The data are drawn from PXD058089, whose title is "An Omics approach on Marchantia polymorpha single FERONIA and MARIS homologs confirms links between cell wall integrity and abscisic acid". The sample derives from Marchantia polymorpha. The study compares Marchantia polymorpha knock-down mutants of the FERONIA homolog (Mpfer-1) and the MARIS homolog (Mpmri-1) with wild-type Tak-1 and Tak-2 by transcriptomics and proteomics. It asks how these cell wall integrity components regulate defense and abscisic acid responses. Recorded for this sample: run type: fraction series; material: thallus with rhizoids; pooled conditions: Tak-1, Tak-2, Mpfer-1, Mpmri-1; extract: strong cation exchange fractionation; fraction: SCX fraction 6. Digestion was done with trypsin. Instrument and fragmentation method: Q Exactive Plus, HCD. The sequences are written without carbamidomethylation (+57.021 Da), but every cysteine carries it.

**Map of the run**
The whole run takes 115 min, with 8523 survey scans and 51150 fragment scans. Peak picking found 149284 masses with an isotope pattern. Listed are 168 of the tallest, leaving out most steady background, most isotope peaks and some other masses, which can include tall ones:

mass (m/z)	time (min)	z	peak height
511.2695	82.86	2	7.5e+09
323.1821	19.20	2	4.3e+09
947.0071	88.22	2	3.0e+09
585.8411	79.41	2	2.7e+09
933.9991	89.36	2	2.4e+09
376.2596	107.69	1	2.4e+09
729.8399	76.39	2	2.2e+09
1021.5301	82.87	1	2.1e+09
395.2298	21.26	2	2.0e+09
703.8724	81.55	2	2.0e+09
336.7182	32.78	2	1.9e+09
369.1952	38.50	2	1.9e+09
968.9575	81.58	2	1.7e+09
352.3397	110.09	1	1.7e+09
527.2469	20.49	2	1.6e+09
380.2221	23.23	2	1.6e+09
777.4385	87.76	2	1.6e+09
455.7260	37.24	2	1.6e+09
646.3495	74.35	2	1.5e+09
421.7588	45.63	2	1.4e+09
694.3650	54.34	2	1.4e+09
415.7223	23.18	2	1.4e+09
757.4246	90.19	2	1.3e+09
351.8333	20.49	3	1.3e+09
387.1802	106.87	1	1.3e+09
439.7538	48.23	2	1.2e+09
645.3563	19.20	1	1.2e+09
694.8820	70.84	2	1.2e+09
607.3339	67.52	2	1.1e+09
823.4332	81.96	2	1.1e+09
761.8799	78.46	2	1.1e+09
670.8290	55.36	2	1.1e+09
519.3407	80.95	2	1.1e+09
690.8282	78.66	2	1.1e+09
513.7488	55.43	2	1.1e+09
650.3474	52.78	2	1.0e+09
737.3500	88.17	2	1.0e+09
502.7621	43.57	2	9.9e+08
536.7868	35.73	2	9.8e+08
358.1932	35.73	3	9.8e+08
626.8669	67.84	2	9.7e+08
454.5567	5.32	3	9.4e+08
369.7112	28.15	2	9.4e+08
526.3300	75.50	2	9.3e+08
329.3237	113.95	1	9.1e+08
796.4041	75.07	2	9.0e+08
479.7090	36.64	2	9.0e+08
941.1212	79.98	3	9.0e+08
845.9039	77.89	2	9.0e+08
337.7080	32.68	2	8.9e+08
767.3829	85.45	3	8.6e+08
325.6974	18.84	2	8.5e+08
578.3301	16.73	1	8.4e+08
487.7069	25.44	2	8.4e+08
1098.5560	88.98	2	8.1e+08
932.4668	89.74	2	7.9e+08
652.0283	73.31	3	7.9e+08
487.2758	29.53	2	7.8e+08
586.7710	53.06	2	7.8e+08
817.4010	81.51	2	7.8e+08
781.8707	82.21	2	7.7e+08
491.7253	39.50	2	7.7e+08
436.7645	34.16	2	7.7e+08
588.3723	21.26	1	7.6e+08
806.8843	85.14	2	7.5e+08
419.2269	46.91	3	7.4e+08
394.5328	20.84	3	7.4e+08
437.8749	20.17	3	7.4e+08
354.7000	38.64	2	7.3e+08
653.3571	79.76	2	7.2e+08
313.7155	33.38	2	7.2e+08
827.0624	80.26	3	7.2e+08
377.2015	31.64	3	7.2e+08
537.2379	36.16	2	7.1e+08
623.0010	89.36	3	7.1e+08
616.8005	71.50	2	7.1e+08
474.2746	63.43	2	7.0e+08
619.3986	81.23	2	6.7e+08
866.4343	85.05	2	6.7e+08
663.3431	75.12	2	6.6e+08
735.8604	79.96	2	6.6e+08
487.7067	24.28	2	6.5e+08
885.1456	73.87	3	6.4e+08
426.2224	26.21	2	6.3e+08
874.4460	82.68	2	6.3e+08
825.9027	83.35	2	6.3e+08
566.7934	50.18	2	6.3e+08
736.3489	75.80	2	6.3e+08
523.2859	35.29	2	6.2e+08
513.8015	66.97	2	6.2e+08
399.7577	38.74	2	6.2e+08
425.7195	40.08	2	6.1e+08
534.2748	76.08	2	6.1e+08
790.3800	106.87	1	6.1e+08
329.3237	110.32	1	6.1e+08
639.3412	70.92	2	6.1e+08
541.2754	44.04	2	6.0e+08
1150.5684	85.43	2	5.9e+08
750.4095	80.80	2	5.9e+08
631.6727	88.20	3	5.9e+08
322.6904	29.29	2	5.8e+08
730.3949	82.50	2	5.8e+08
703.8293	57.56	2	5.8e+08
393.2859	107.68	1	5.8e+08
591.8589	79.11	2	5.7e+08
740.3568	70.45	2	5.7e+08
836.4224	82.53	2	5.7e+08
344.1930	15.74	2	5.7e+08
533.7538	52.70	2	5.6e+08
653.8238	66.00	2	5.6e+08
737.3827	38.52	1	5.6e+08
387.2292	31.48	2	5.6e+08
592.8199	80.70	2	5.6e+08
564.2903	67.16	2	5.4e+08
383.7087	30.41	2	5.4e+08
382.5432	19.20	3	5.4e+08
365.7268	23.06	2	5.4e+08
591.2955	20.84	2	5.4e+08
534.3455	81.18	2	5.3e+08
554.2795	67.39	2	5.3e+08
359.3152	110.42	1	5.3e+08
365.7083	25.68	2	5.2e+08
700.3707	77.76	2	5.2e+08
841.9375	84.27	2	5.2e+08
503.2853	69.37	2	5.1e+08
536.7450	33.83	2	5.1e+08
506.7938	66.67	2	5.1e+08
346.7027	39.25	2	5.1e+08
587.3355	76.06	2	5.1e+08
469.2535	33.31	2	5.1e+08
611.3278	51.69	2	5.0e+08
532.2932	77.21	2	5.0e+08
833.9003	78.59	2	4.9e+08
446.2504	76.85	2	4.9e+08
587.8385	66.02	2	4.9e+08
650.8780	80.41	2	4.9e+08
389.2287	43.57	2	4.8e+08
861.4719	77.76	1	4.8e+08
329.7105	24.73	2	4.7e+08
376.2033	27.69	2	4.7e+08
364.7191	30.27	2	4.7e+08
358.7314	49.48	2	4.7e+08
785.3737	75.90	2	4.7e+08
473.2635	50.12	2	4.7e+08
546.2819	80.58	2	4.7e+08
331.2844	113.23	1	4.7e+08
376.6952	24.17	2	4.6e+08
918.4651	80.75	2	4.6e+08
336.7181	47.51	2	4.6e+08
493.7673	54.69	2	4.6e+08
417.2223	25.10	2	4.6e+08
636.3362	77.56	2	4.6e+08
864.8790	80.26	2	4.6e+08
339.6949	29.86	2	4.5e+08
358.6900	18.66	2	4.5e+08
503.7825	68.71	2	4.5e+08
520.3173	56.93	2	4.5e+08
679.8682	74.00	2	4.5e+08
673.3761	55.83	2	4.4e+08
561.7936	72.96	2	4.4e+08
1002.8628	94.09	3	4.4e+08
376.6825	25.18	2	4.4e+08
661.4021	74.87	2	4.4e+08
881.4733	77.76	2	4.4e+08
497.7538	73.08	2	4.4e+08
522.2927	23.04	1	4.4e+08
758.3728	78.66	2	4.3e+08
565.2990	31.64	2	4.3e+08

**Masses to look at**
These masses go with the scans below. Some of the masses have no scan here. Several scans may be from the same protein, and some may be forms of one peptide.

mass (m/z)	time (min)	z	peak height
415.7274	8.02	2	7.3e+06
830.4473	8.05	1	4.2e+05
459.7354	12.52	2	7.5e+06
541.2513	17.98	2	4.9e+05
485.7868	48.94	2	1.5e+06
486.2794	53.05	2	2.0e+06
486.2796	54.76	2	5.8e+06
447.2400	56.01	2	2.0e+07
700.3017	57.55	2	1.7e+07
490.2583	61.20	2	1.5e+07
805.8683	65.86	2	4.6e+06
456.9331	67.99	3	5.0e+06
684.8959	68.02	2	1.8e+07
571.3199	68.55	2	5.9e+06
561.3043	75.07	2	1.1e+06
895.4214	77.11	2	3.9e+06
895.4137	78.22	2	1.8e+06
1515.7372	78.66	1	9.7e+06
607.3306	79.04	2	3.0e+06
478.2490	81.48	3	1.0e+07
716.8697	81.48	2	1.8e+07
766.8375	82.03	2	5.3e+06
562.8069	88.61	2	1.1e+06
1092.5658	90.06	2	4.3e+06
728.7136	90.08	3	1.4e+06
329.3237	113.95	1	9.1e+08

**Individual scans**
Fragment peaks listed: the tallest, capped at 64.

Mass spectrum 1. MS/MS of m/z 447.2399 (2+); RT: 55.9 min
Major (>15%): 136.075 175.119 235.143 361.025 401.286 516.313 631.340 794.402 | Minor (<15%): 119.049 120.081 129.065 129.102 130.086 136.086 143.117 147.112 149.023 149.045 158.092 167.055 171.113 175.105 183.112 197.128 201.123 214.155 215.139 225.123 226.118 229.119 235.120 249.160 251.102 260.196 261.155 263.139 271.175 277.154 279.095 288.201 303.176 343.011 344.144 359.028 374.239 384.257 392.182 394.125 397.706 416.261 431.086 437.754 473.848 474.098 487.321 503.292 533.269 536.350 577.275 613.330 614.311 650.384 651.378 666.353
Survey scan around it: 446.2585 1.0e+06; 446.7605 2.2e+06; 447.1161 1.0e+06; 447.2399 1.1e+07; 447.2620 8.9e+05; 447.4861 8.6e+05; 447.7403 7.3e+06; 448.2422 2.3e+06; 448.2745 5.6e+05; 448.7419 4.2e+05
Likeliest peptide: VYDDLLR, 99%
Source protein: ABC transporter domain-containing protein (AXG93_531s1170, A0A176VP08)
Fragment annotation: [(136.08, "immonium Y"), (158.09, "y(1)-NH3"), (175.12, "y(1)"), (201.12, "int. DL-CO"), (229.12, "int. DL"), (235.14, "a(2)"), (251.10, "int. YD-CO"), (263.14, "b(2)"), (271.18, "y(2)-NH3"), (279.10, "int. YD"), (288.20, "y(2)"), (344.14, "int. DDL"), (384.26, "y(3)-NH3"), (394.13, "int. YDD"), (397.71, "y(6)²⁺"), (401.29, "y(3)"), (516.31, "y(4)"), (613.33, "y(5)-H2O"), (614.31, "y(5)-NH3"), (631.34, "y(5)"), (794.40, "y(6)")]

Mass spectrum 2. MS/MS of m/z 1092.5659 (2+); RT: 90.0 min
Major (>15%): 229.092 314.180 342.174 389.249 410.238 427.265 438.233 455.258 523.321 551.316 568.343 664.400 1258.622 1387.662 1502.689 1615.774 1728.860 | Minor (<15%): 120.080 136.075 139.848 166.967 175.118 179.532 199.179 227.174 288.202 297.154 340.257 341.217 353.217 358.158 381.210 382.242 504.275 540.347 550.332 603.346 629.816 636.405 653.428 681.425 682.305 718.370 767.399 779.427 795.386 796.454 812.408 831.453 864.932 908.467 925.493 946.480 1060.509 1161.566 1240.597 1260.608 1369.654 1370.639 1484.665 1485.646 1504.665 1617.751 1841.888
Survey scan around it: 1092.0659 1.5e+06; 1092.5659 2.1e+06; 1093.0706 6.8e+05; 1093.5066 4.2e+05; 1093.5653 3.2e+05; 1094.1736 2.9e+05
Likeliest peptide: GGNLLLLDEPTNDLDVDTLR at M+1, 99%
Source protein: ABC transporter domain-containing protein (AXG93_531s1170, A0A176VP08)
Fragment annotation: [(175.12, "y(1)"), (199.18, "int. LL-CO"), (227.17, "int. LL"), (229.09, "b(3)"), (288.20, "y(2)"), (314.18, "a(4)"), (340.26, "int. LLL"), (341.22, "int. NLL"), (342.17, "b(4)"), (358.16, "int. LDE"), (389.25, "y(3)"), (427.27, "a(5)"), (438.23, "b(5)-NH3"), (455.26, "b(5)"), (504.28, "y(4)"), (540.35, "a(6)"), (550.33, "b(6)-H2O"), (551.32, "b(6)-NH3"), (568.34, "b(6)"), (603.35, "y(5)"), (629.82, "y(11)²⁺"), (653.43, "a(7)"), (664.40, "b(7)-NH3"), (681.43, "b(7)"), (718.37, "y(6)"), (779.43, "b(8)-NH3"), (796.45, "b(8)"), (831.45, "y(7)"), (864.93, "y(15)²⁺"), (908.47, "b(9)-NH3"), (925.49, "b(9)"), (946.48, "y(8)"), (1161.57, "y(10)"), (1258.62, "y(11)"), (1369.65, "y(12)-H2O"), (1370.64, "y(12)-NH3"), (1387.66, "y(12)"), (1502.69, "y(13)"), (1615.77, "y(14)"), (1728.86, "y(15)")]

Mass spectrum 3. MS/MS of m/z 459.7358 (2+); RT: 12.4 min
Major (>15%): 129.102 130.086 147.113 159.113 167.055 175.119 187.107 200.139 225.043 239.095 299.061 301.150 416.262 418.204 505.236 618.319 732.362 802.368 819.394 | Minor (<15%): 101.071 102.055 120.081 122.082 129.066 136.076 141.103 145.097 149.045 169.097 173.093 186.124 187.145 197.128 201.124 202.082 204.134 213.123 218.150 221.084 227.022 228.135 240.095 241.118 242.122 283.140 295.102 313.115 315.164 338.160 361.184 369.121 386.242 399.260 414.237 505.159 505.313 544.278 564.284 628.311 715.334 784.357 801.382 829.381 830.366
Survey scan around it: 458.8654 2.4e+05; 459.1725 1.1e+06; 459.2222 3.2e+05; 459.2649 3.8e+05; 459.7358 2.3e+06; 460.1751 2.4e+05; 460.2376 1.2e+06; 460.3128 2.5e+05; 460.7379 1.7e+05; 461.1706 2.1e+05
Likeliest peptide: VSNLSGGER, 99%
Source protein: ABC transporter domain-containing protein (AXG93_531s1170, A0A176VP08)
Fragment annotation: [(102.06, "immonium E"), (159.11, "a(2)"), (169.10, "b(2)-H2O"), (175.12, "y(1)"), (187.11, "b(2)"), (200.14, "int. NL-CO"), (201.12, "int. LS"), (202.08, "int. SN"), (228.14, "int. NL"), (283.14, "b(3)-H2O"), (301.15, "b(3)"), (315.16, "int. SNL"), (361.18, "y(3)"), (386.24, "a(4)"), (414.24, "b(4)"), (418.20, "y(4)"), (505.24, "y(5)"), (618.32, "y(6)"), (715.33, "y(7)-NH3"), (732.36, "y(7)"), (801.38, "y(8)-H2O"), (802.37, "y(8)-NH3"), (819.39, "y(8)")]

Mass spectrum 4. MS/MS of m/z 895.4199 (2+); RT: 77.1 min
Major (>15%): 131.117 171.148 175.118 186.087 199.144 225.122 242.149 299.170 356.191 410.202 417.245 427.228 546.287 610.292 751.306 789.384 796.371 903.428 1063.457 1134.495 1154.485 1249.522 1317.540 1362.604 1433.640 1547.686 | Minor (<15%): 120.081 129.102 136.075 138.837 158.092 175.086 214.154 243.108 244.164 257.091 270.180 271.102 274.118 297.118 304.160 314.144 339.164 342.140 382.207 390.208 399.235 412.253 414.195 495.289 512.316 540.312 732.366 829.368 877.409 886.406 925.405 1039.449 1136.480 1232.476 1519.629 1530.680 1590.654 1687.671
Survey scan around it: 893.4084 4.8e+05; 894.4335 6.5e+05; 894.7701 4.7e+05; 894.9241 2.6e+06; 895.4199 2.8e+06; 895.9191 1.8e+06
Likeliest peptide: LQNALDACNGWELER at M+1, 99%
Source protein: ABC transporter domain-containing protein (AXG93_531s1170, A0A176VP08)
Fragment annotation: [(158.09, "y(1)-NH3"), (175.12, "y(1)"), (186.09, "int. NA"), (214.15, "a(2)"), (225.12, "b(2)-NH3"), (242.15, "b(2)"), (243.11, "int. QN"), (299.17, "int. NAL"), (304.16, "y(2)"), (314.14, "int. QNA"), (339.16, "b(3)-NH3"), (356.19, "b(3)"), (399.24, "y(3)-H2O"), (410.20, "b(4)-NH3"), (414.20, "int. NALD"), (417.25, "y(3)"), (427.23, "b(4)"), (512.32, "a(5)"), (540.31, "b(5)"), (546.29, "y(4)"), (732.37, "y(5)"), (789.38, "y(6)"), (829.37, "y(14)-H2O²⁺"), (886.41, "b(8)"), (903.43, "y(7)"), (1039.45, "b(10)-H2O"), (1063.46, "y(8)"), (1134.50, "y(9)"), (1249.52, "y(10)"), (1362.60, "y(11)"), (1433.64, "y(12)"), (1547.69, "y(13)")]

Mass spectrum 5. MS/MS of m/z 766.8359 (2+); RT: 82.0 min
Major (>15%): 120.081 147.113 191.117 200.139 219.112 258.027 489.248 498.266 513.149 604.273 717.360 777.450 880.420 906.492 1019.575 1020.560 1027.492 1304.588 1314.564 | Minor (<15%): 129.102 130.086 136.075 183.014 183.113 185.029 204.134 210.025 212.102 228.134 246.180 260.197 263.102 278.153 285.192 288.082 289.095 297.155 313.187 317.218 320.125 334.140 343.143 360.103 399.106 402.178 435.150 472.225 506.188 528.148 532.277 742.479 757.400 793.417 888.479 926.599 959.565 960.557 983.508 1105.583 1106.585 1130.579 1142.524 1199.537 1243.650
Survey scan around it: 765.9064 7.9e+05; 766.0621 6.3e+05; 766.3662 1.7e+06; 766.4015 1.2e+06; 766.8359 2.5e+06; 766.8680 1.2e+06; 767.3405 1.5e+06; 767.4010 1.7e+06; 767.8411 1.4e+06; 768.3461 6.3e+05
Likeliest peptide: AFDGDFYLDPNMK, 90%
Source protein: ABC transporter domain-containing protein (AXG93_531s1170, A0A176VP08)
Fragment annotation: [(120.08, "immonium F"), (129.10, "y(1)-H2O"), (130.09, "y(1)-NH3"), (136.08, "immonium Y"), (147.11, "y(1)"), (191.12, "a(2)"), (212.10, "int. PN"), (219.11, "b(2)"), (263.10, "int. FD"), (278.15, "y(2)"), (288.08, "int. DGD"), (320.13, "int. FDG"), (334.14, "b(3)"), (343.14, "int. PNM"), (435.15, "int. FDGD"), (472.23, "y(4)-NH3"), (489.25, "y(4)"), (506.19, "b(5)"), (604.27, "y(5)"), (717.36, "y(6)"), (880.42, "y(7)"), (1027.49, "y(8)"), (1142.52, "y(9)"), (1199.54, "y(10)"), (1314.56, "y(11)")]

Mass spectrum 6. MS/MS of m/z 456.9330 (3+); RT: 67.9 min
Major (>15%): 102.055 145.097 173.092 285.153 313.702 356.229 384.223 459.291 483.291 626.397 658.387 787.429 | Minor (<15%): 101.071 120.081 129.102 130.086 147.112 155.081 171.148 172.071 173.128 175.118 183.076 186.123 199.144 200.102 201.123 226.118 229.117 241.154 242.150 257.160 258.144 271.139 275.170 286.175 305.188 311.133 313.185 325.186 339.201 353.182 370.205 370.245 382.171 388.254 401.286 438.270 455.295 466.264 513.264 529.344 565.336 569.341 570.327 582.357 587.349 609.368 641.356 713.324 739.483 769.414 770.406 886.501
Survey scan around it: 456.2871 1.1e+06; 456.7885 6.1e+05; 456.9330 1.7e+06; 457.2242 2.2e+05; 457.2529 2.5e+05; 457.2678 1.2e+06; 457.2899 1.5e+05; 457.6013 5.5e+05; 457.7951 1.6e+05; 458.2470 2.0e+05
Likeliest peptide: LGNVVVEAQALQK, 99%
Source protein: ABC transporter domain-containing protein (AXG93_531s1170, A0A176VP08)
Fragment annotation: [(101.07, "immonium Q"), (102.06, "immonium E"), (129.10, "y(1)-H2O"), (130.09, "y(1)-NH3"), (147.11, "y(1)"), (257.16, "a(3)"), (258.14, "y(2)-NH3"), (271.14, "int. GNV"), (275.17, "y(2)"), (285.15, "b(3)"), (313.19, "int. NVV"), (356.23, "a(4)"), (370.21, "int. GNVV"), (370.25, "y(3)-H2O"), (384.22, "b(4)"), (388.25, "y(3)"), (455.30, "a(5)"), (459.29, "y(4)"), (466.26, "b(5)-NH3"), (483.29, "b(5)"), (565.34, "b(6)-NH3"), (570.33, "y(5)-NH3"), (582.36, "b(6)"), (587.35, "y(5)"), (641.36, "y(6)-NH3"), (658.39, "y(6)"), (769.41, "y(7)-H2O"), (770.41, "y(7)-NH3"), (787.43, "y(7)"), (886.50, "y(8)")]

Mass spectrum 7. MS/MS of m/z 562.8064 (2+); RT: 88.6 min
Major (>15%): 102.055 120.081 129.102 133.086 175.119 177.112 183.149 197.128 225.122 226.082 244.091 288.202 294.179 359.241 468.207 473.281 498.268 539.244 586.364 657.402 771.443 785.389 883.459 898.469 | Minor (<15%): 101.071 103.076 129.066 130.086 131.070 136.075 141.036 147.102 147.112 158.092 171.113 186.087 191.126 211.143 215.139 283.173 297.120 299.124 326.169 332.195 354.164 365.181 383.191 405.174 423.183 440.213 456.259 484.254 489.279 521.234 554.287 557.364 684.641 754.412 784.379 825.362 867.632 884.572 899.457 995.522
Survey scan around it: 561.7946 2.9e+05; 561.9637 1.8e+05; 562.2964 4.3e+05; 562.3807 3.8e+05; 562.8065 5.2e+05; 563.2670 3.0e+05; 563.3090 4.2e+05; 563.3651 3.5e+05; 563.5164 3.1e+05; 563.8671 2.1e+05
Likeliest peptide: [Gln->pyro-Glu]-QLENALNALR, 99%
Source protein: ABC transporter domain-containing protein (AXG93_531s1170, A0A176VP08)
Fragment annotation: [(101.07, "immonium Q"), (102.06, "immonium E"), (158.09, "y(1)-NH3"), (175.12, "y(1)"), (186.09, "int. NA"), (197.13, "a(2)"), (225.12, "b(2)"), (226.08, "int. EN-H2O"), (244.09, "int. EN"), (288.20, "y(2)"), (326.17, "a(3)"), (354.16, "b(3)"), (359.24, "y(3)"), (440.21, "a(4)"), (456.26, "y(4)-NH3"), (468.21, "b(4)"), (473.28, "y(4)"), (521.23, "b(5)-H2O"), (539.24, "b(5)"), (554.29, "prec-NH3²⁺"), (586.36, "y(5)"), (657.40, "y(6)"), (754.41, "y(7)-NH3"), (771.44, "y(7)"), (883.46, "y(8)-NH3")]

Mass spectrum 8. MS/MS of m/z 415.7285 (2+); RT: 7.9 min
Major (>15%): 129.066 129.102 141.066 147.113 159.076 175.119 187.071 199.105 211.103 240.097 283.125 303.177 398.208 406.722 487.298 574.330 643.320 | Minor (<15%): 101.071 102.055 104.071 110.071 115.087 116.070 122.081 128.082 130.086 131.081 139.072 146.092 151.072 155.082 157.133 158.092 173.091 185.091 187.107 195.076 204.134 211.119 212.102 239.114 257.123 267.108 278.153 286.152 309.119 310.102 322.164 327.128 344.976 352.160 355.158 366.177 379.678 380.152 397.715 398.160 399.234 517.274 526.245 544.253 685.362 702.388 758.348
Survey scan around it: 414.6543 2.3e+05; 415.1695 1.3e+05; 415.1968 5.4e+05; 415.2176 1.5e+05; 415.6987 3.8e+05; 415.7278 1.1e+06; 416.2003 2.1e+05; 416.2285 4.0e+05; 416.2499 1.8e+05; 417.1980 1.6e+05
Likeliest peptide: QQSALQR, 95%
Source protein: ABC transporter domain-containing protein (AXG93_531s1170, A0A176VP08)
Fragment annotation: [(101.07, "a(1)"), (131.08, "int. SA-CO"), (141.07, "int. SA-H2O"), (158.09, "y(1)-NH3"), (159.08, "int. SA"), (175.12, "y(1)"), (239.11, "b(2)-H2O"), (240.10, "b(2)-NH3"), (257.12, "b(2)"), (286.15, "y(2)-NH3"), (303.18, "y(2)"), (327.13, "b(3)-NH3"), (399.23, "y(3)-NH3"), (406.72, "prec-H2O²⁺"), (487.30, "y(4)"), (574.33, "y(5)"), (685.36, "y(6)-NH3"), (702.39, "y(6)")]

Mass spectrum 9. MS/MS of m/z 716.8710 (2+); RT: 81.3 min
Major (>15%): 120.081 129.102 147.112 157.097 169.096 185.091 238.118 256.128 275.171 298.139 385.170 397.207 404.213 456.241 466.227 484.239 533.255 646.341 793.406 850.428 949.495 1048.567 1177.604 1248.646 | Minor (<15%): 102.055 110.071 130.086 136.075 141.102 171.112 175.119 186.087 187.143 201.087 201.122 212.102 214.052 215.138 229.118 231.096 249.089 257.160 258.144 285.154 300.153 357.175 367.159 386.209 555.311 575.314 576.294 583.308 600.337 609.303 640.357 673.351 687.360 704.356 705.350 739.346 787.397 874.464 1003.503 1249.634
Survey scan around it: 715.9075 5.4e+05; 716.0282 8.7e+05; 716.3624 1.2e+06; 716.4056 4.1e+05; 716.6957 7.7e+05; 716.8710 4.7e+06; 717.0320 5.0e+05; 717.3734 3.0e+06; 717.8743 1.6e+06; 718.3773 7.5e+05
Likeliest peptide: SPAEVVGFLEEQK, 99%
Source protein: Glucan endo-1,3-beta-D-glucosidase (AXG93_1772s1050, A0A176WIF0)
Fragment annotation: [(102.06, "immonium E"), (120.08, "immonium F"), (129.10, "y(1)-H2O"), (130.09, "y(1)-NH3"), (141.10, "int. PA-CO"), (147.11, "y(1)"), (157.10, "a(2)"), (169.10, "int. PA"), (185.09, "b(2)"), (201.09, "int. AE"), (201.12, "int. EV-CO"), (229.12, "int. EV"), (238.12, "b(3)-H2O"), (256.13, "b(3)"), (257.16, "y(2)-H2O"), (258.14, "y(2)-NH3"), (275.17, "y(2)"), (298.14, "int. PAE"), (300.15, "int. AEV"), (357.18, "a(4)"), (367.16, "b(4)-H2O"), (385.17, "b(4)"), (397.21, "y(6)²⁺"), (404.21, "y(3)"), (456.24, "a(5)"), (466.23, "b(5)-H2O"), (484.24, "b(5)"), (533.26, "y(4)"), (555.31, "a(6)"), (583.31, "b(6)"), (646.34, "y(5)"), (673.35, "y(12)²⁺"), (787.40, "b(8)"), (793.41, "y(6)"), (850.43, "y(7)"), (949.50, "y(8)"), (1048.57, "y(9)"), (1177.60, "y(10)"), (1248.65, "y(11)")]

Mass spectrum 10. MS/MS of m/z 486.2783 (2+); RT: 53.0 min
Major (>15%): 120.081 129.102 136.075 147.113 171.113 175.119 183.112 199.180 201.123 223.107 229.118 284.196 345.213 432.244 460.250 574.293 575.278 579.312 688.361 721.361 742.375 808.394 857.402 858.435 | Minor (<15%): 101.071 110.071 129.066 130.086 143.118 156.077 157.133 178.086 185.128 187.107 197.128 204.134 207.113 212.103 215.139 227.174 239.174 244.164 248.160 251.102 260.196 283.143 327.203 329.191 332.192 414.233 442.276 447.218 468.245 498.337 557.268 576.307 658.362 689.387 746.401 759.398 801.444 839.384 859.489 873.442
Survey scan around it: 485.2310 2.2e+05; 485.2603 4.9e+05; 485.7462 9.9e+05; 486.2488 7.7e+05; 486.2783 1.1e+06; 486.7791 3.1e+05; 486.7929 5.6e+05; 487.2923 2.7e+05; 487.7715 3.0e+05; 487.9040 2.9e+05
Likeliest peptide: IGLLGAN[Deamidated]GAGK, 99%
Source protein: ABC transporter domain-containing protein (AXG93_531s1170, A0A176VP08)
Fragment annotation: [(129.10, "y(1)-H2O"), (130.09, "y(1)-NH3"), (143.12, "a(2)"), (147.11, "y(1)"), (171.11, "b(2)"), (187.11, "y(2)-NH3"), (204.13, "y(2)"), (284.20, "b(3)"), (332.19, "y(4)"), (447.22, "y(5)"), (575.28, "y(7)"), (688.36, "y(8)"), (801.44, "y(9)")]

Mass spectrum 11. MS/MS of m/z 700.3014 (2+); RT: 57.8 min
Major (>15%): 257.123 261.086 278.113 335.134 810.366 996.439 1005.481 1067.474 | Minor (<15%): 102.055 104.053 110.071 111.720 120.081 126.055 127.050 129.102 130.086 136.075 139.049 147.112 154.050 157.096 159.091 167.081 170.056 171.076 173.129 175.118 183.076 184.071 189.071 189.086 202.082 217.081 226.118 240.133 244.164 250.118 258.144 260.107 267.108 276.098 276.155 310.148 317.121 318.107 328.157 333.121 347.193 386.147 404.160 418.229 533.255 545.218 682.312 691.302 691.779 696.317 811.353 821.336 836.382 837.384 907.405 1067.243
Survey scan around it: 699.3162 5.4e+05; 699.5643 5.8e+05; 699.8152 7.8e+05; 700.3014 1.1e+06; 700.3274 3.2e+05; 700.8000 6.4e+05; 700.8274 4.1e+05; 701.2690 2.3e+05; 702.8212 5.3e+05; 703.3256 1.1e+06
Likeliest peptide: GSGMAWNYDAAEK, 99%
Source protein: Glucan endo-1,3-beta-D-glucosidase (AXG93_1772s1050, A0A176WIF0)
Fragment annotation: [(102.06, "immonium E"), (104.05, "immonium M"), (127.05, "b(2)-H2O"), (129.10, "y(1)-H2O"), (130.09, "y(1)-NH3"), (136.08, "immonium Y"), (147.11, "y(1)"), (159.09, "immonium W"), (184.07, "b(3)-H2O"), (202.08, "b(3)"), (258.14, "y(2)-H2O"), (260.11, "int. GMA"), (276.10, "int. SGM"), (276.16, "y(2)"), (333.12, "b(4)"), (347.19, "y(3)"), (386.15, "b(5)-H2O"), (404.16, "b(5)"), (418.23, "y(4)"), (533.26, "y(5)"), (691.78, "prec-NH3²⁺"), (696.32, "y(6)"), (810.37, "y(7)"), (996.44, "y(8)"), (1067.47, "y(9)")]

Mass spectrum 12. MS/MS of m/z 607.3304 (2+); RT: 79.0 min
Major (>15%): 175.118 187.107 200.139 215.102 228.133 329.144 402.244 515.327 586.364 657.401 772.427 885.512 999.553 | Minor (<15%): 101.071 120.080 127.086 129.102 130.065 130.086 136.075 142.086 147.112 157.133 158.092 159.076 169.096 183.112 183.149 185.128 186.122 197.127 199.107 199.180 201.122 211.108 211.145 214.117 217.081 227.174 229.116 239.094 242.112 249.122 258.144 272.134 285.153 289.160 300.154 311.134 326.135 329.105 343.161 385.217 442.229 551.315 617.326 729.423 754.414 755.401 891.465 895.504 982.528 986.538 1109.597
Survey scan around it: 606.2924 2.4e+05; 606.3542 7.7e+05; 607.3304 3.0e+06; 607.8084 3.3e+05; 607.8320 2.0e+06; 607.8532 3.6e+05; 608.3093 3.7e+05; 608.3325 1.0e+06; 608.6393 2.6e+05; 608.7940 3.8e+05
Likeliest peptide: DVNLDAALLNR, 99%
Source protein: Glucan endo-1,3-beta-D-glucosidase (AXG93_1772s1050, A0A176WIF0)
Fragment annotation: [(157.13, "int. AL-CO"), (158.09, "y(1)-NH3"), (175.12, "y(1)"), (185.13, "int. AL"), (186.12, "int. VN-CO"), (187.11, "a(2)"), (199.18, "int. LL-CO"), (200.14, "int. NL-CO"), (201.12, "int. LD-CO"), (214.12, "int. VN"), (215.10, "b(2)"), (227.17, "int. LL"), (228.13, "int. NL"), (229.12, "int. LD"), (272.13, "y(2)-NH3"), (289.16, "y(2)"), (300.15, "int. LDA"), (311.13, "b(3)-H2O"), (329.14, "b(3)"), (343.16, "int. NLD"), (385.22, "y(3)-NH3"), (402.24, "y(3)"), (442.23, "b(4)"), (515.33, "y(4)"), (586.36, "y(5)"), (657.40, "y(6)"), (754.41, "y(7)-H2O"), (755.40, "y(7)-NH3"), (772.43, "y(7)"), (885.51, "y(8)"), (982.53, "y(9)-NH3"), (999.55, "y(9)")]

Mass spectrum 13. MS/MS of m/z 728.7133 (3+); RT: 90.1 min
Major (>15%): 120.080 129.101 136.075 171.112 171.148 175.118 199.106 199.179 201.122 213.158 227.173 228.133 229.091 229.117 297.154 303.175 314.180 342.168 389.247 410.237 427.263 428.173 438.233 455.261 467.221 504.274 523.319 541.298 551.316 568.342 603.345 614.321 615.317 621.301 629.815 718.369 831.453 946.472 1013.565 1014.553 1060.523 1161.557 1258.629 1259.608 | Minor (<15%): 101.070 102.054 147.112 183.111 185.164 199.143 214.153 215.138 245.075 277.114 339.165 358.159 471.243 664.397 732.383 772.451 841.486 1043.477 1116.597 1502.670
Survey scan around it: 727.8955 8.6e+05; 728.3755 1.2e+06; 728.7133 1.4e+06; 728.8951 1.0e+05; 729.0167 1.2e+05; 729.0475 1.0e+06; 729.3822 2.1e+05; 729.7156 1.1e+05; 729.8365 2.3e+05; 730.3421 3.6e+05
Likeliest peptide: GGNLLLLDEPTNDLDVDTLR at M+1, 99%
Source protein: ABC transporter domain-containing protein (AXG93_531s1170, A0A176VP08)
Fragment annotation: [(102.05, "immonium E"), (171.11, "int. PT-CO"), (175.12, "y(1)"), (199.11, "int. PT"), (199.18, "int. LL-CO"), (201.12, "int. LD-CO"), (215.14, "int. TL"), (227.17, "int. LL"), (228.13, "int. NL"), (229.09, "b(3)"), (229.12, "int. LD"), (245.08, "int. DE"), (358.16, "int. LDE"), (389.25, "y(3)"), (427.26, "a(5)"), (428.17, "int. PTND"), (438.23, "b(5)-NH3"), (455.26, "b(5)"), (471.24, "int. LLDE"), (504.27, "y(4)"), (551.32, "b(6)-NH3"), (568.34, "b(6)"), (603.35, "y(5)"), (621.30, "y(11)-NH3²⁺"), (629.82, "y(11)²⁺"), (664.40, "b(7)-NH3"), (718.37, "y(6)"), (831.45, "y(7)"), (946.47, "y(8)"), (1043.48, "y(9)-NH3"), (1060.52, "y(9)"), (1161.56, "y(10)"), (1258.63, "y(11)"), (1502.67, "y(13)")]

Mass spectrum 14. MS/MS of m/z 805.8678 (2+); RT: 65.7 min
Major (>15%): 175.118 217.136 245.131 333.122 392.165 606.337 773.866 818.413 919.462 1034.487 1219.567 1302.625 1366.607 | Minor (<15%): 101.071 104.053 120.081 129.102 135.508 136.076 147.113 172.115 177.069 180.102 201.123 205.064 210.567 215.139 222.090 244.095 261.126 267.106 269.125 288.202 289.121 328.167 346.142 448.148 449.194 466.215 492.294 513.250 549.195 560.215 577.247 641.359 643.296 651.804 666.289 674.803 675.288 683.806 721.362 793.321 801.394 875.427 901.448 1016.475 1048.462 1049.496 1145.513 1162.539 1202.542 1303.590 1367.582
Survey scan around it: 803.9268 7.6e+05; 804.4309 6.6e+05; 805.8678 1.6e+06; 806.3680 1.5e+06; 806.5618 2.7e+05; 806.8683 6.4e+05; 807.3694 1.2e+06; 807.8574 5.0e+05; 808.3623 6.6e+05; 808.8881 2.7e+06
Likeliest peptide: MIM[Oxidation]GQDTPDNGFLR, 99%
Source protein: ABC transporter domain-containing protein (AXG93_531s1170, A0A176VP08)
Fragment annotation: [(101.07, "immonium Q"), (104.05, "immonium M"), (120.08, "immonium F"), (175.12, "y(1)"), (177.07, "int. M[Oxidation]G-CO"), (205.06, "int. M[Oxidation]G"), (217.14, "a(2)"), (245.13, "b(2)"), (261.13, "int. IM[Oxidation]"), (288.20, "y(2)"), (328.17, "b(3)-CH4SO"), (333.12, "int. M[Oxidation]GQ"), (392.17, "b(3)"), (448.15, "int. M[Oxidation]GQD"), (492.29, "y(4)"), (513.25, "b(5)-CH4SO"), (560.22, "b(5)-NH3"), (577.25, "b(5)"), (606.34, "y(5)"), (651.80, "y(12)-CH4SO²⁺"), (674.80, "y(12)-H2O²⁺"), (675.29, "y(12)-NH3²⁺"), (683.81, "y(12)²⁺"), (721.36, "y(6)"), (773.87, "prec-CH4SO²⁺"), (793.32, "b(7)"), (801.39, "y(7)-NH3"), (818.41, "y(7)"), (901.45, "y(8)-H2O"), (919.46, "y(8)"), (1016.48, "y(9)-H2O"), (1034.49, "y(9)"), (1145.51, "y(10)-NH3"), (1162.54, "y(10)"), (1202.54, "y(11)-NH3"), (1219.57, "y(11)"), (1366.61, "y(12)")]

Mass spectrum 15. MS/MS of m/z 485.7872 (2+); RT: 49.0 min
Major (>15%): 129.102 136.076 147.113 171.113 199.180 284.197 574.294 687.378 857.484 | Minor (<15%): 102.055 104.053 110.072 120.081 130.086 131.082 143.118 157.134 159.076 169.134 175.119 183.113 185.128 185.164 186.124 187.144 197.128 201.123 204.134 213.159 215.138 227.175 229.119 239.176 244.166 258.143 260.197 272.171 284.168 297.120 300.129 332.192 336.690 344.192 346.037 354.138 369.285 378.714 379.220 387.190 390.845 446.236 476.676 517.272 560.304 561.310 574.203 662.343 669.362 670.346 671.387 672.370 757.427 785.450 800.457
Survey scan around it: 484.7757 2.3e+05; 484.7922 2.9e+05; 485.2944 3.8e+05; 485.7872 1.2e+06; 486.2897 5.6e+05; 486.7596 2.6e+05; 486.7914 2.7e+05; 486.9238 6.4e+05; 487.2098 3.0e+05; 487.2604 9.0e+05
Compared with scan 10, the neutral mass is about 0.98 Da lighter. Shared peaks include scan 10's b(2), b(3), y(1), y(2) and y(4). Moved by the same mass: scan 10's y(5) to 446.24, y(7) to 574.29, y(8) to 687.38, y(9) to 800.46.
Likeliest peptide: IGLLGANGAGK, 99%
Source protein: ABC transporter domain-containing protein (AXG93_531s1170, A0A176VP08)
Fragment annotation: [(129.10, "y(1)-H2O"), (130.09, "y(1)-NH3"), (143.12, "a(2)"), (147.11, "y(1)"), (171.11, "b(2)"), (186.12, "y(2)-H2O"), (199.18, "int. LL-CO"), (204.13, "y(2)"), (227.18, "int. LL"), (258.14, "y(3)-NH3"), (284.20, "b(3)"), (300.13, "int. GANG"), (332.19, "y(4)"), (344.19, "y(8)²⁺"), (446.24, "y(5)"), (517.27, "y(6)"), (574.29, "y(7)"), (670.35, "y(8)-NH3"), (687.38, "y(8)"), (800.46, "y(9)"), (857.48, "y(10)")]

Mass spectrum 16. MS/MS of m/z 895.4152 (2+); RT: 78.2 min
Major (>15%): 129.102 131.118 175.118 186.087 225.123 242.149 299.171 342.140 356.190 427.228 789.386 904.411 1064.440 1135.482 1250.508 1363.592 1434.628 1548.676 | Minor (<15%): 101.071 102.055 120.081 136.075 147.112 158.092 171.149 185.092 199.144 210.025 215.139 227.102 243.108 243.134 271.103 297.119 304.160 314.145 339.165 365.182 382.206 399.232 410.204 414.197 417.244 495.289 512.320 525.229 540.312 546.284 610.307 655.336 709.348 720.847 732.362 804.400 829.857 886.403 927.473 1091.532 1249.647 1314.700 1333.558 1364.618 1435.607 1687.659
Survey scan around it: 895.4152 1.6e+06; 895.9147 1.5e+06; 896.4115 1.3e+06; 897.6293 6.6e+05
Likeliest peptide: LQNALDACN[Deamidated]GWELER, 99%
Source protein: ABC transporter domain-containing protein (AXG93_531s1170, A0A176VP08)
Fragment annotation: [(101.07, "immonium Q"), (102.06, "immonium E"), (158.09, "y(1)-NH3"), (175.12, "y(1)"), (186.09, "int. NA"), (215.14, "int. EL-CO"), (225.12, "b(2)-NH3"), (242.15, "b(2)"), (243.11, "int. QN"), (243.13, "int. EL"), (299.17, "int. NAL"), (304.16, "y(2)"), (314.15, "int. QNA"), (339.17, "b(3)-NH3"), (356.19, "b(3)"), (399.23, "y(3)-H2O"), (410.20, "b(4)-NH3"), (414.20, "int. NALD"), (417.24, "y(3)"), (427.23, "b(4)"), (512.32, "a(5)"), (540.31, "b(5)"), (546.28, "y(4)"), (655.34, "b(6)"), (709.35, "b(7)-NH3"), (732.36, "y(5)"), (789.39, "y(6)"), (829.86, "y(14)-H2O²⁺"), (886.40, "b(8)"), (904.41, "y(7)"), (1064.44, "y(8)"), (1135.48, "y(9)"), (1250.51, "y(10)"), (1363.59, "y(11)"), (1434.63, "y(12)"), (1548.68, "y(13)")]

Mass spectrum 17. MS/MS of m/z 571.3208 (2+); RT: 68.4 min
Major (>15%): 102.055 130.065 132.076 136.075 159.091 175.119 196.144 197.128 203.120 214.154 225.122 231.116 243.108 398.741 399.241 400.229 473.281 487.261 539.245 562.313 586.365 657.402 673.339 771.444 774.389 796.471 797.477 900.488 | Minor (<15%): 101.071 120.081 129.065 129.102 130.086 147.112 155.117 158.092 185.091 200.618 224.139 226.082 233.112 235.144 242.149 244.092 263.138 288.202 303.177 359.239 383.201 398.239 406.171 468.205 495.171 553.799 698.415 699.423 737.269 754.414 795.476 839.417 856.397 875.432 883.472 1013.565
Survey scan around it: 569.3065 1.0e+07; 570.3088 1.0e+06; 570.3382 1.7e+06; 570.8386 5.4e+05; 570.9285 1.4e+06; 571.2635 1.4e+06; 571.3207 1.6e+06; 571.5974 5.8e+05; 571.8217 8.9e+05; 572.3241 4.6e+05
Against scan 7, the neutral mass is about 17.03 Da heavier. Shared peaks include that scan's y(1), y(2), y(3), y(4), y(5), y(6) and y(7). Shifted by that mass: that scan's b(2) to 242.15.
Likeliest peptide: QLENALNALR, 99%
Source protein: ABC transporter domain-containing protein (AXG93_531s1170, A0A176VP08)
Fragment annotation: [(101.07, "a(1)"), (102.06, "immonium E"), (158.09, "y(1)-NH3"), (175.12, "y(1)"), (214.15, "a(2)"), (224.14, "b(2)-H2O"), (225.12, "b(2)-NH3"), (242.15, "b(2)"), (288.20, "y(2)"), (359.24, "y(3)"), (468.21, "b(4)-NH3"), (473.28, "y(4)"), (539.25, "b(5)-NH3"), (562.31, "prec-H2O²⁺"), (586.37, "y(5)"), (657.40, "y(6)"), (754.41, "y(7)-NH3"), (771.44, "y(7)"), (900.49, "y(8)"), (1013.57, "y(9)")]

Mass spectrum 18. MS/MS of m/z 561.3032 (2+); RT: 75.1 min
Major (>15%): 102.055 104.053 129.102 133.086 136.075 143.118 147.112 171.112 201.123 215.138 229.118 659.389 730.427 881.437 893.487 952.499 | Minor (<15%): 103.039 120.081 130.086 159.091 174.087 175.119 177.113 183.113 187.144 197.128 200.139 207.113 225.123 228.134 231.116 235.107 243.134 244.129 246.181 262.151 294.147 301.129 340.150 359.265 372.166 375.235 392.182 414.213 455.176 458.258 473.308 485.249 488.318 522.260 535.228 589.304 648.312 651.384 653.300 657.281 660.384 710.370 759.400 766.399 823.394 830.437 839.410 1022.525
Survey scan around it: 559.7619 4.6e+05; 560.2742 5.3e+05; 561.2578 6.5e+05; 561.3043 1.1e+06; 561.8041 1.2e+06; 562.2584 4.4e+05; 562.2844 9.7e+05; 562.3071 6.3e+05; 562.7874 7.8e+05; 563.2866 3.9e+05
Likeliest peptide: VEYAWNIVK, 99%
Source protein: Glucan endo-1,3-beta-D-glucosidase (AXG93_1772s1050, A0A176WIF0)
Fragment annotation: [(102.06, "immonium E"), (129.10, "y(1)-H2O"), (130.09, "y(1)-NH3"), (136.08, "immonium Y"), (147.11, "y(1)"), (159.09, "immonium W"), (200.14, "int. NI-CO"), (201.12, "a(2)"), (207.11, "int. YA-CO"), (228.13, "int. NI"), (229.12, "b(2)"), (235.11, "int. YA"), (246.18, "y(2)"), (301.13, "int. WN"), (359.27, "y(3)"), (372.17, "int. AWN"), (392.18, "b(3)"), (414.21, "int. WNI"), (473.31, "y(4)"), (485.25, "int. AWNI"), (535.23, "int. YAWN"), (659.39, "y(5)"), (730.43, "y(6)"), (893.49, "y(7)"), (1022.53, "y(8)")]

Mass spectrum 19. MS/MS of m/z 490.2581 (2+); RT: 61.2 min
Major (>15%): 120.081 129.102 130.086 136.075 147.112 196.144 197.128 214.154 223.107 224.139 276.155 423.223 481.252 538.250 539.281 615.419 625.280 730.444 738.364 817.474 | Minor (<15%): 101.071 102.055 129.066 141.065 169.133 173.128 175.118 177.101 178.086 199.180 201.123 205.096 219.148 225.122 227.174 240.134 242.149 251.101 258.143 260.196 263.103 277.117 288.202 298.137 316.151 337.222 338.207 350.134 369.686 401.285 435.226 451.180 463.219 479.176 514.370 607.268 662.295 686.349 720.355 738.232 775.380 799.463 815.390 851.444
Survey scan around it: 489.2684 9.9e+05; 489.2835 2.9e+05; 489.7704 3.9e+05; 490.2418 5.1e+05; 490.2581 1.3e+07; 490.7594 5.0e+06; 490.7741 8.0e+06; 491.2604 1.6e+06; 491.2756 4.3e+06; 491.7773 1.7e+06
Likeliest peptide: QLLSDFEK, 99%
Source protein: ABC transporter domain-containing protein (AXG93_531s1170, A0A176VP08)
Fragment annotation: [(101.07, "a(1)"), (102.06, "immonium E"), (120.08, "immonium F"), (129.10, "y(1)-H2O"), (130.09, "y(1)-NH3"), (147.11, "y(1)"), (173.13, "int. LS-CO"), (199.18, "int. LL-CO"), (201.12, "int. LS"), (214.15, "a(2)"), (224.14, "b(2)-H2O"), (225.12, "b(2)-NH3"), (227.17, "int. LL"), (242.15, "b(2)"), (258.14, "y(2)-H2O"), (263.10, "int. DF"), (276.16, "y(2)"), (277.12, "int. FE"), (298.14, "int. LSD-H2O"), (316.15, "int. LSD"), (337.22, "b(3)-H2O"), (338.21, "b(3)-NH3"), (350.13, "int. SDF"), (369.69, "y(6)²⁺"), (423.22, "y(3)"), (463.22, "int. LSDF"), (479.18, "int. SDFE"), (481.25, "prec-H2O²⁺"), (538.25, "y(4)"), (539.28, "b(5)-H2O"), (607.27, "y(5)-H2O"), (625.28, "y(5)"), (686.35, "b(6)-H2O"), (720.36, "y(6)-H2O"), (738.36, "y(6)"), (815.39, "b(7)-H2O"), (851.44, "y(7)")]
Probable second peptide in the scan: YSDTLILR [z=2] - y(1) 175.12, b(2) 251.10, y(2) 288.20, y(3) 401.29, y(4) 514.37, y(5) 615.42, y(6) 730.44, y(7) 817.47

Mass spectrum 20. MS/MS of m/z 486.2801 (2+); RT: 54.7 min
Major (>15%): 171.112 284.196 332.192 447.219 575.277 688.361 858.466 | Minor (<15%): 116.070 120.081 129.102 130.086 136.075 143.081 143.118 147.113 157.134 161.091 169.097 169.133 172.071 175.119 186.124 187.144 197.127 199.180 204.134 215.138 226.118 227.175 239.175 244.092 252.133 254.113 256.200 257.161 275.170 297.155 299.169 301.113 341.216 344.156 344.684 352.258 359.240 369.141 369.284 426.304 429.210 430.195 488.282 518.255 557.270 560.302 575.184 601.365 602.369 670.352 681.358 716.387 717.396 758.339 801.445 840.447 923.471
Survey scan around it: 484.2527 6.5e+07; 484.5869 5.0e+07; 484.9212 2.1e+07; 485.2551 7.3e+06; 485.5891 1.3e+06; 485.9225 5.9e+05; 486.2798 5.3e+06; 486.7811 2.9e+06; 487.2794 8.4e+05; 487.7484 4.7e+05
The same precursor as scan 10, but 2 min later. Shared peaks include that scan's b(3), y(1), y(2), y(4), y(5), y(7), y(8) and y(9).
Likeliest peptide: IGLLGAN[Deamidated]GAGK, 99%
Source protein: ABC transporter domain-containing protein (AXG93_531s1170, A0A176VP08)
Fragment annotation: [(129.10, "y(1)-H2O"), (130.09, "y(1)-NH3"), (143.12, "a(2)"), (147.11, "y(1)"), (171.11, "b(2)"), (186.12, "y(2)-H2O"), (199.18, "int. LL-CO"), (204.13, "y(2)"), (227.18, "int. LL"), (244.09, "int. GAN[Deamidated]"), (256.20, "a(3)"), (257.16, "y(3)-H2O"), (275.17, "y(3)"), (284.20, "b(3)"), (301.11, "int. GAN[Deamidated]G"), (332.19, "y(4)"), (341.22, "int. GLLG"), (344.68, "y(8)²⁺"), (430.20, "y(5)-NH3"), (447.22, "y(5)"), (518.26, "y(6)"), (575.28, "y(7)"), (688.36, "y(8)"), (801.45, "y(9)"), (858.47, "y(10)")]

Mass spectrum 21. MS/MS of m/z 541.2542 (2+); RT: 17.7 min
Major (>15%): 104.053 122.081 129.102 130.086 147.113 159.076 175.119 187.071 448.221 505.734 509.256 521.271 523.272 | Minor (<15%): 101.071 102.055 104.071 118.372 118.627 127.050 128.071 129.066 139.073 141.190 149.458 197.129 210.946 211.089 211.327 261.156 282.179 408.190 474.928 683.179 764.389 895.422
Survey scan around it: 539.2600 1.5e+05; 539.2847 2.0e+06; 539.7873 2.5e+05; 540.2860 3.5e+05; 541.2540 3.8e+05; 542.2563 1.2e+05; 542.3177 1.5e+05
Likeliest peptide: ADMDKLM[Oxidation]NK, 99%
Source protein: ABC transporter domain-containing protein (AXG93_531s1170, A0A176VP08)
Fragment annotation: [(104.05, "immonium M"), (129.10, "y(1)-H2O"), (130.09, "y(1)-NH3"), (147.11, "y(1)"), (159.08, "a(2)"), (187.07, "b(2)"), (261.16, "y(2)"), (408.19, "y(3)"), (448.22, "y(7)²⁺"), (505.73, "y(8)²⁺"), (509.26, "prec-CH4SO²⁺"), (521.27, "y(4)"), (764.39, "y(6)"), (895.42, "y(7)")]

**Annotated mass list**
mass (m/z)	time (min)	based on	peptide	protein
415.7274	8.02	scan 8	QQSALQR	ABC transporter domain-containing protein (A0A176VP08)
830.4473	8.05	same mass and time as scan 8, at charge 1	QQSALQR	ABC transporter domain-containing protein (A0A176VP08)
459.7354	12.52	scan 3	VSNLSGGER	ABC transporter domain-containing protein (A0A176VP08)
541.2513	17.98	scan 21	ADMDKLM[Oxidation]NK	ABC transporter domain-containing protein (A0A176VP08)
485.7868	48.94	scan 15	IGLLGANGAGK	ABC transporter domain-containing protein (A0A176VP08)
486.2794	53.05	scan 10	IGLLGAN[Deamidated]GAGK	ABC transporter domain-containing protein (A0A176VP08)
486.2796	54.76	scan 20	IGLLGAN[Deamidated]GAGK	ABC transporter domain-containing protein (A0A176VP08)
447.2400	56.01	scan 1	VYDDLLR	ABC transporter domain-containing protein (A0A176VP08)
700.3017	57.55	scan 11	GSGMAWNYDAAEK	Glucan endo-1,3-beta-D-glucosidase (A0A176WIF0)
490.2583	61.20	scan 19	QLLSDFEK	ABC transporter domain-containing protein (A0A176VP08)
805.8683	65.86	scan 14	MIM[Oxidation]GQDTPDNGFLR	ABC transporter domain-containing protein (A0A176VP08)
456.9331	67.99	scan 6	LGNVVVEAQALQK	ABC transporter domain-containing protein (A0A176VP08)
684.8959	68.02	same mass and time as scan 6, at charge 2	LGNVVVEAQALQK	ABC transporter domain-containing protein (A0A176VP08)
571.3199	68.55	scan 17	QLENALNALR	ABC transporter domain-containing protein (A0A176VP08)
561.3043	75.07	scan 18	VEYAWNIVK	Glucan endo-1,3-beta-D-glucosidase (A0A176WIF0)
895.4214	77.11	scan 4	LQNALDACNGWELER at M+1	ABC transporter domain-containing protein (A0A176VP08)
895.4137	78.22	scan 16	LQNALDACN[Deamidated]GWELER	ABC transporter domain-containing protein (A0A176VP08)
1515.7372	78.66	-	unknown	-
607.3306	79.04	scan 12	DVNLDAALLNR	Glucan endo-1,3-beta-D-glucosidase (A0A176WIF0)
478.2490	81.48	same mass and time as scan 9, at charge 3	SPAEVVGFLEEQK	Glucan endo-1,3-beta-D-glucosidase (A0A176WIF0)
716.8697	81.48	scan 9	SPAEVVGFLEEQK	Glucan endo-1,3-beta-D-glucosidase (A0A176WIF0)
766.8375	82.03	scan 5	AFDGDFYLDPNMK	ABC transporter domain-containing protein (A0A176VP08)
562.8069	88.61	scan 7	[Gln->pyro-Glu]-QLENALNALR	ABC transporter domain-containing protein (A0A176VP08)
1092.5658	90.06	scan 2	GGNLLLLDEPTNDLDVDTLR at M+1	ABC transporter domain-containing protein (A0A176VP08)
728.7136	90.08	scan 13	GGNLLLLDEPTNDLDVDTLR at M+1	ABC transporter domain-containing protein (A0A176VP08)
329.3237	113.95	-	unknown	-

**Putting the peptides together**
- Scans 1, 2, 3, 4, 5, 6, 7, 8, 10, 13, 14, 15, 16, 17, 19, 20 and 21: 12 peptides of ABC transporter domain-containing protein (AXG93_531s1170, A0A176VP08). These scans cover residues 135-145, 158-170, 199-206, 216-224, 228-252, 361-367, 393-399, 421-433, 470-483, 544-552 and 564-583 of its 654 residues.
- Scans 9, 11, 12 and 18: 4 peptides of Glucan endo-1,3-beta-D-glucosidase (AXG93_1772s1050, A0A176WIF0). These scans cover residues 58-70, 105-117, 196-204 and 233-243 of its 386 residues.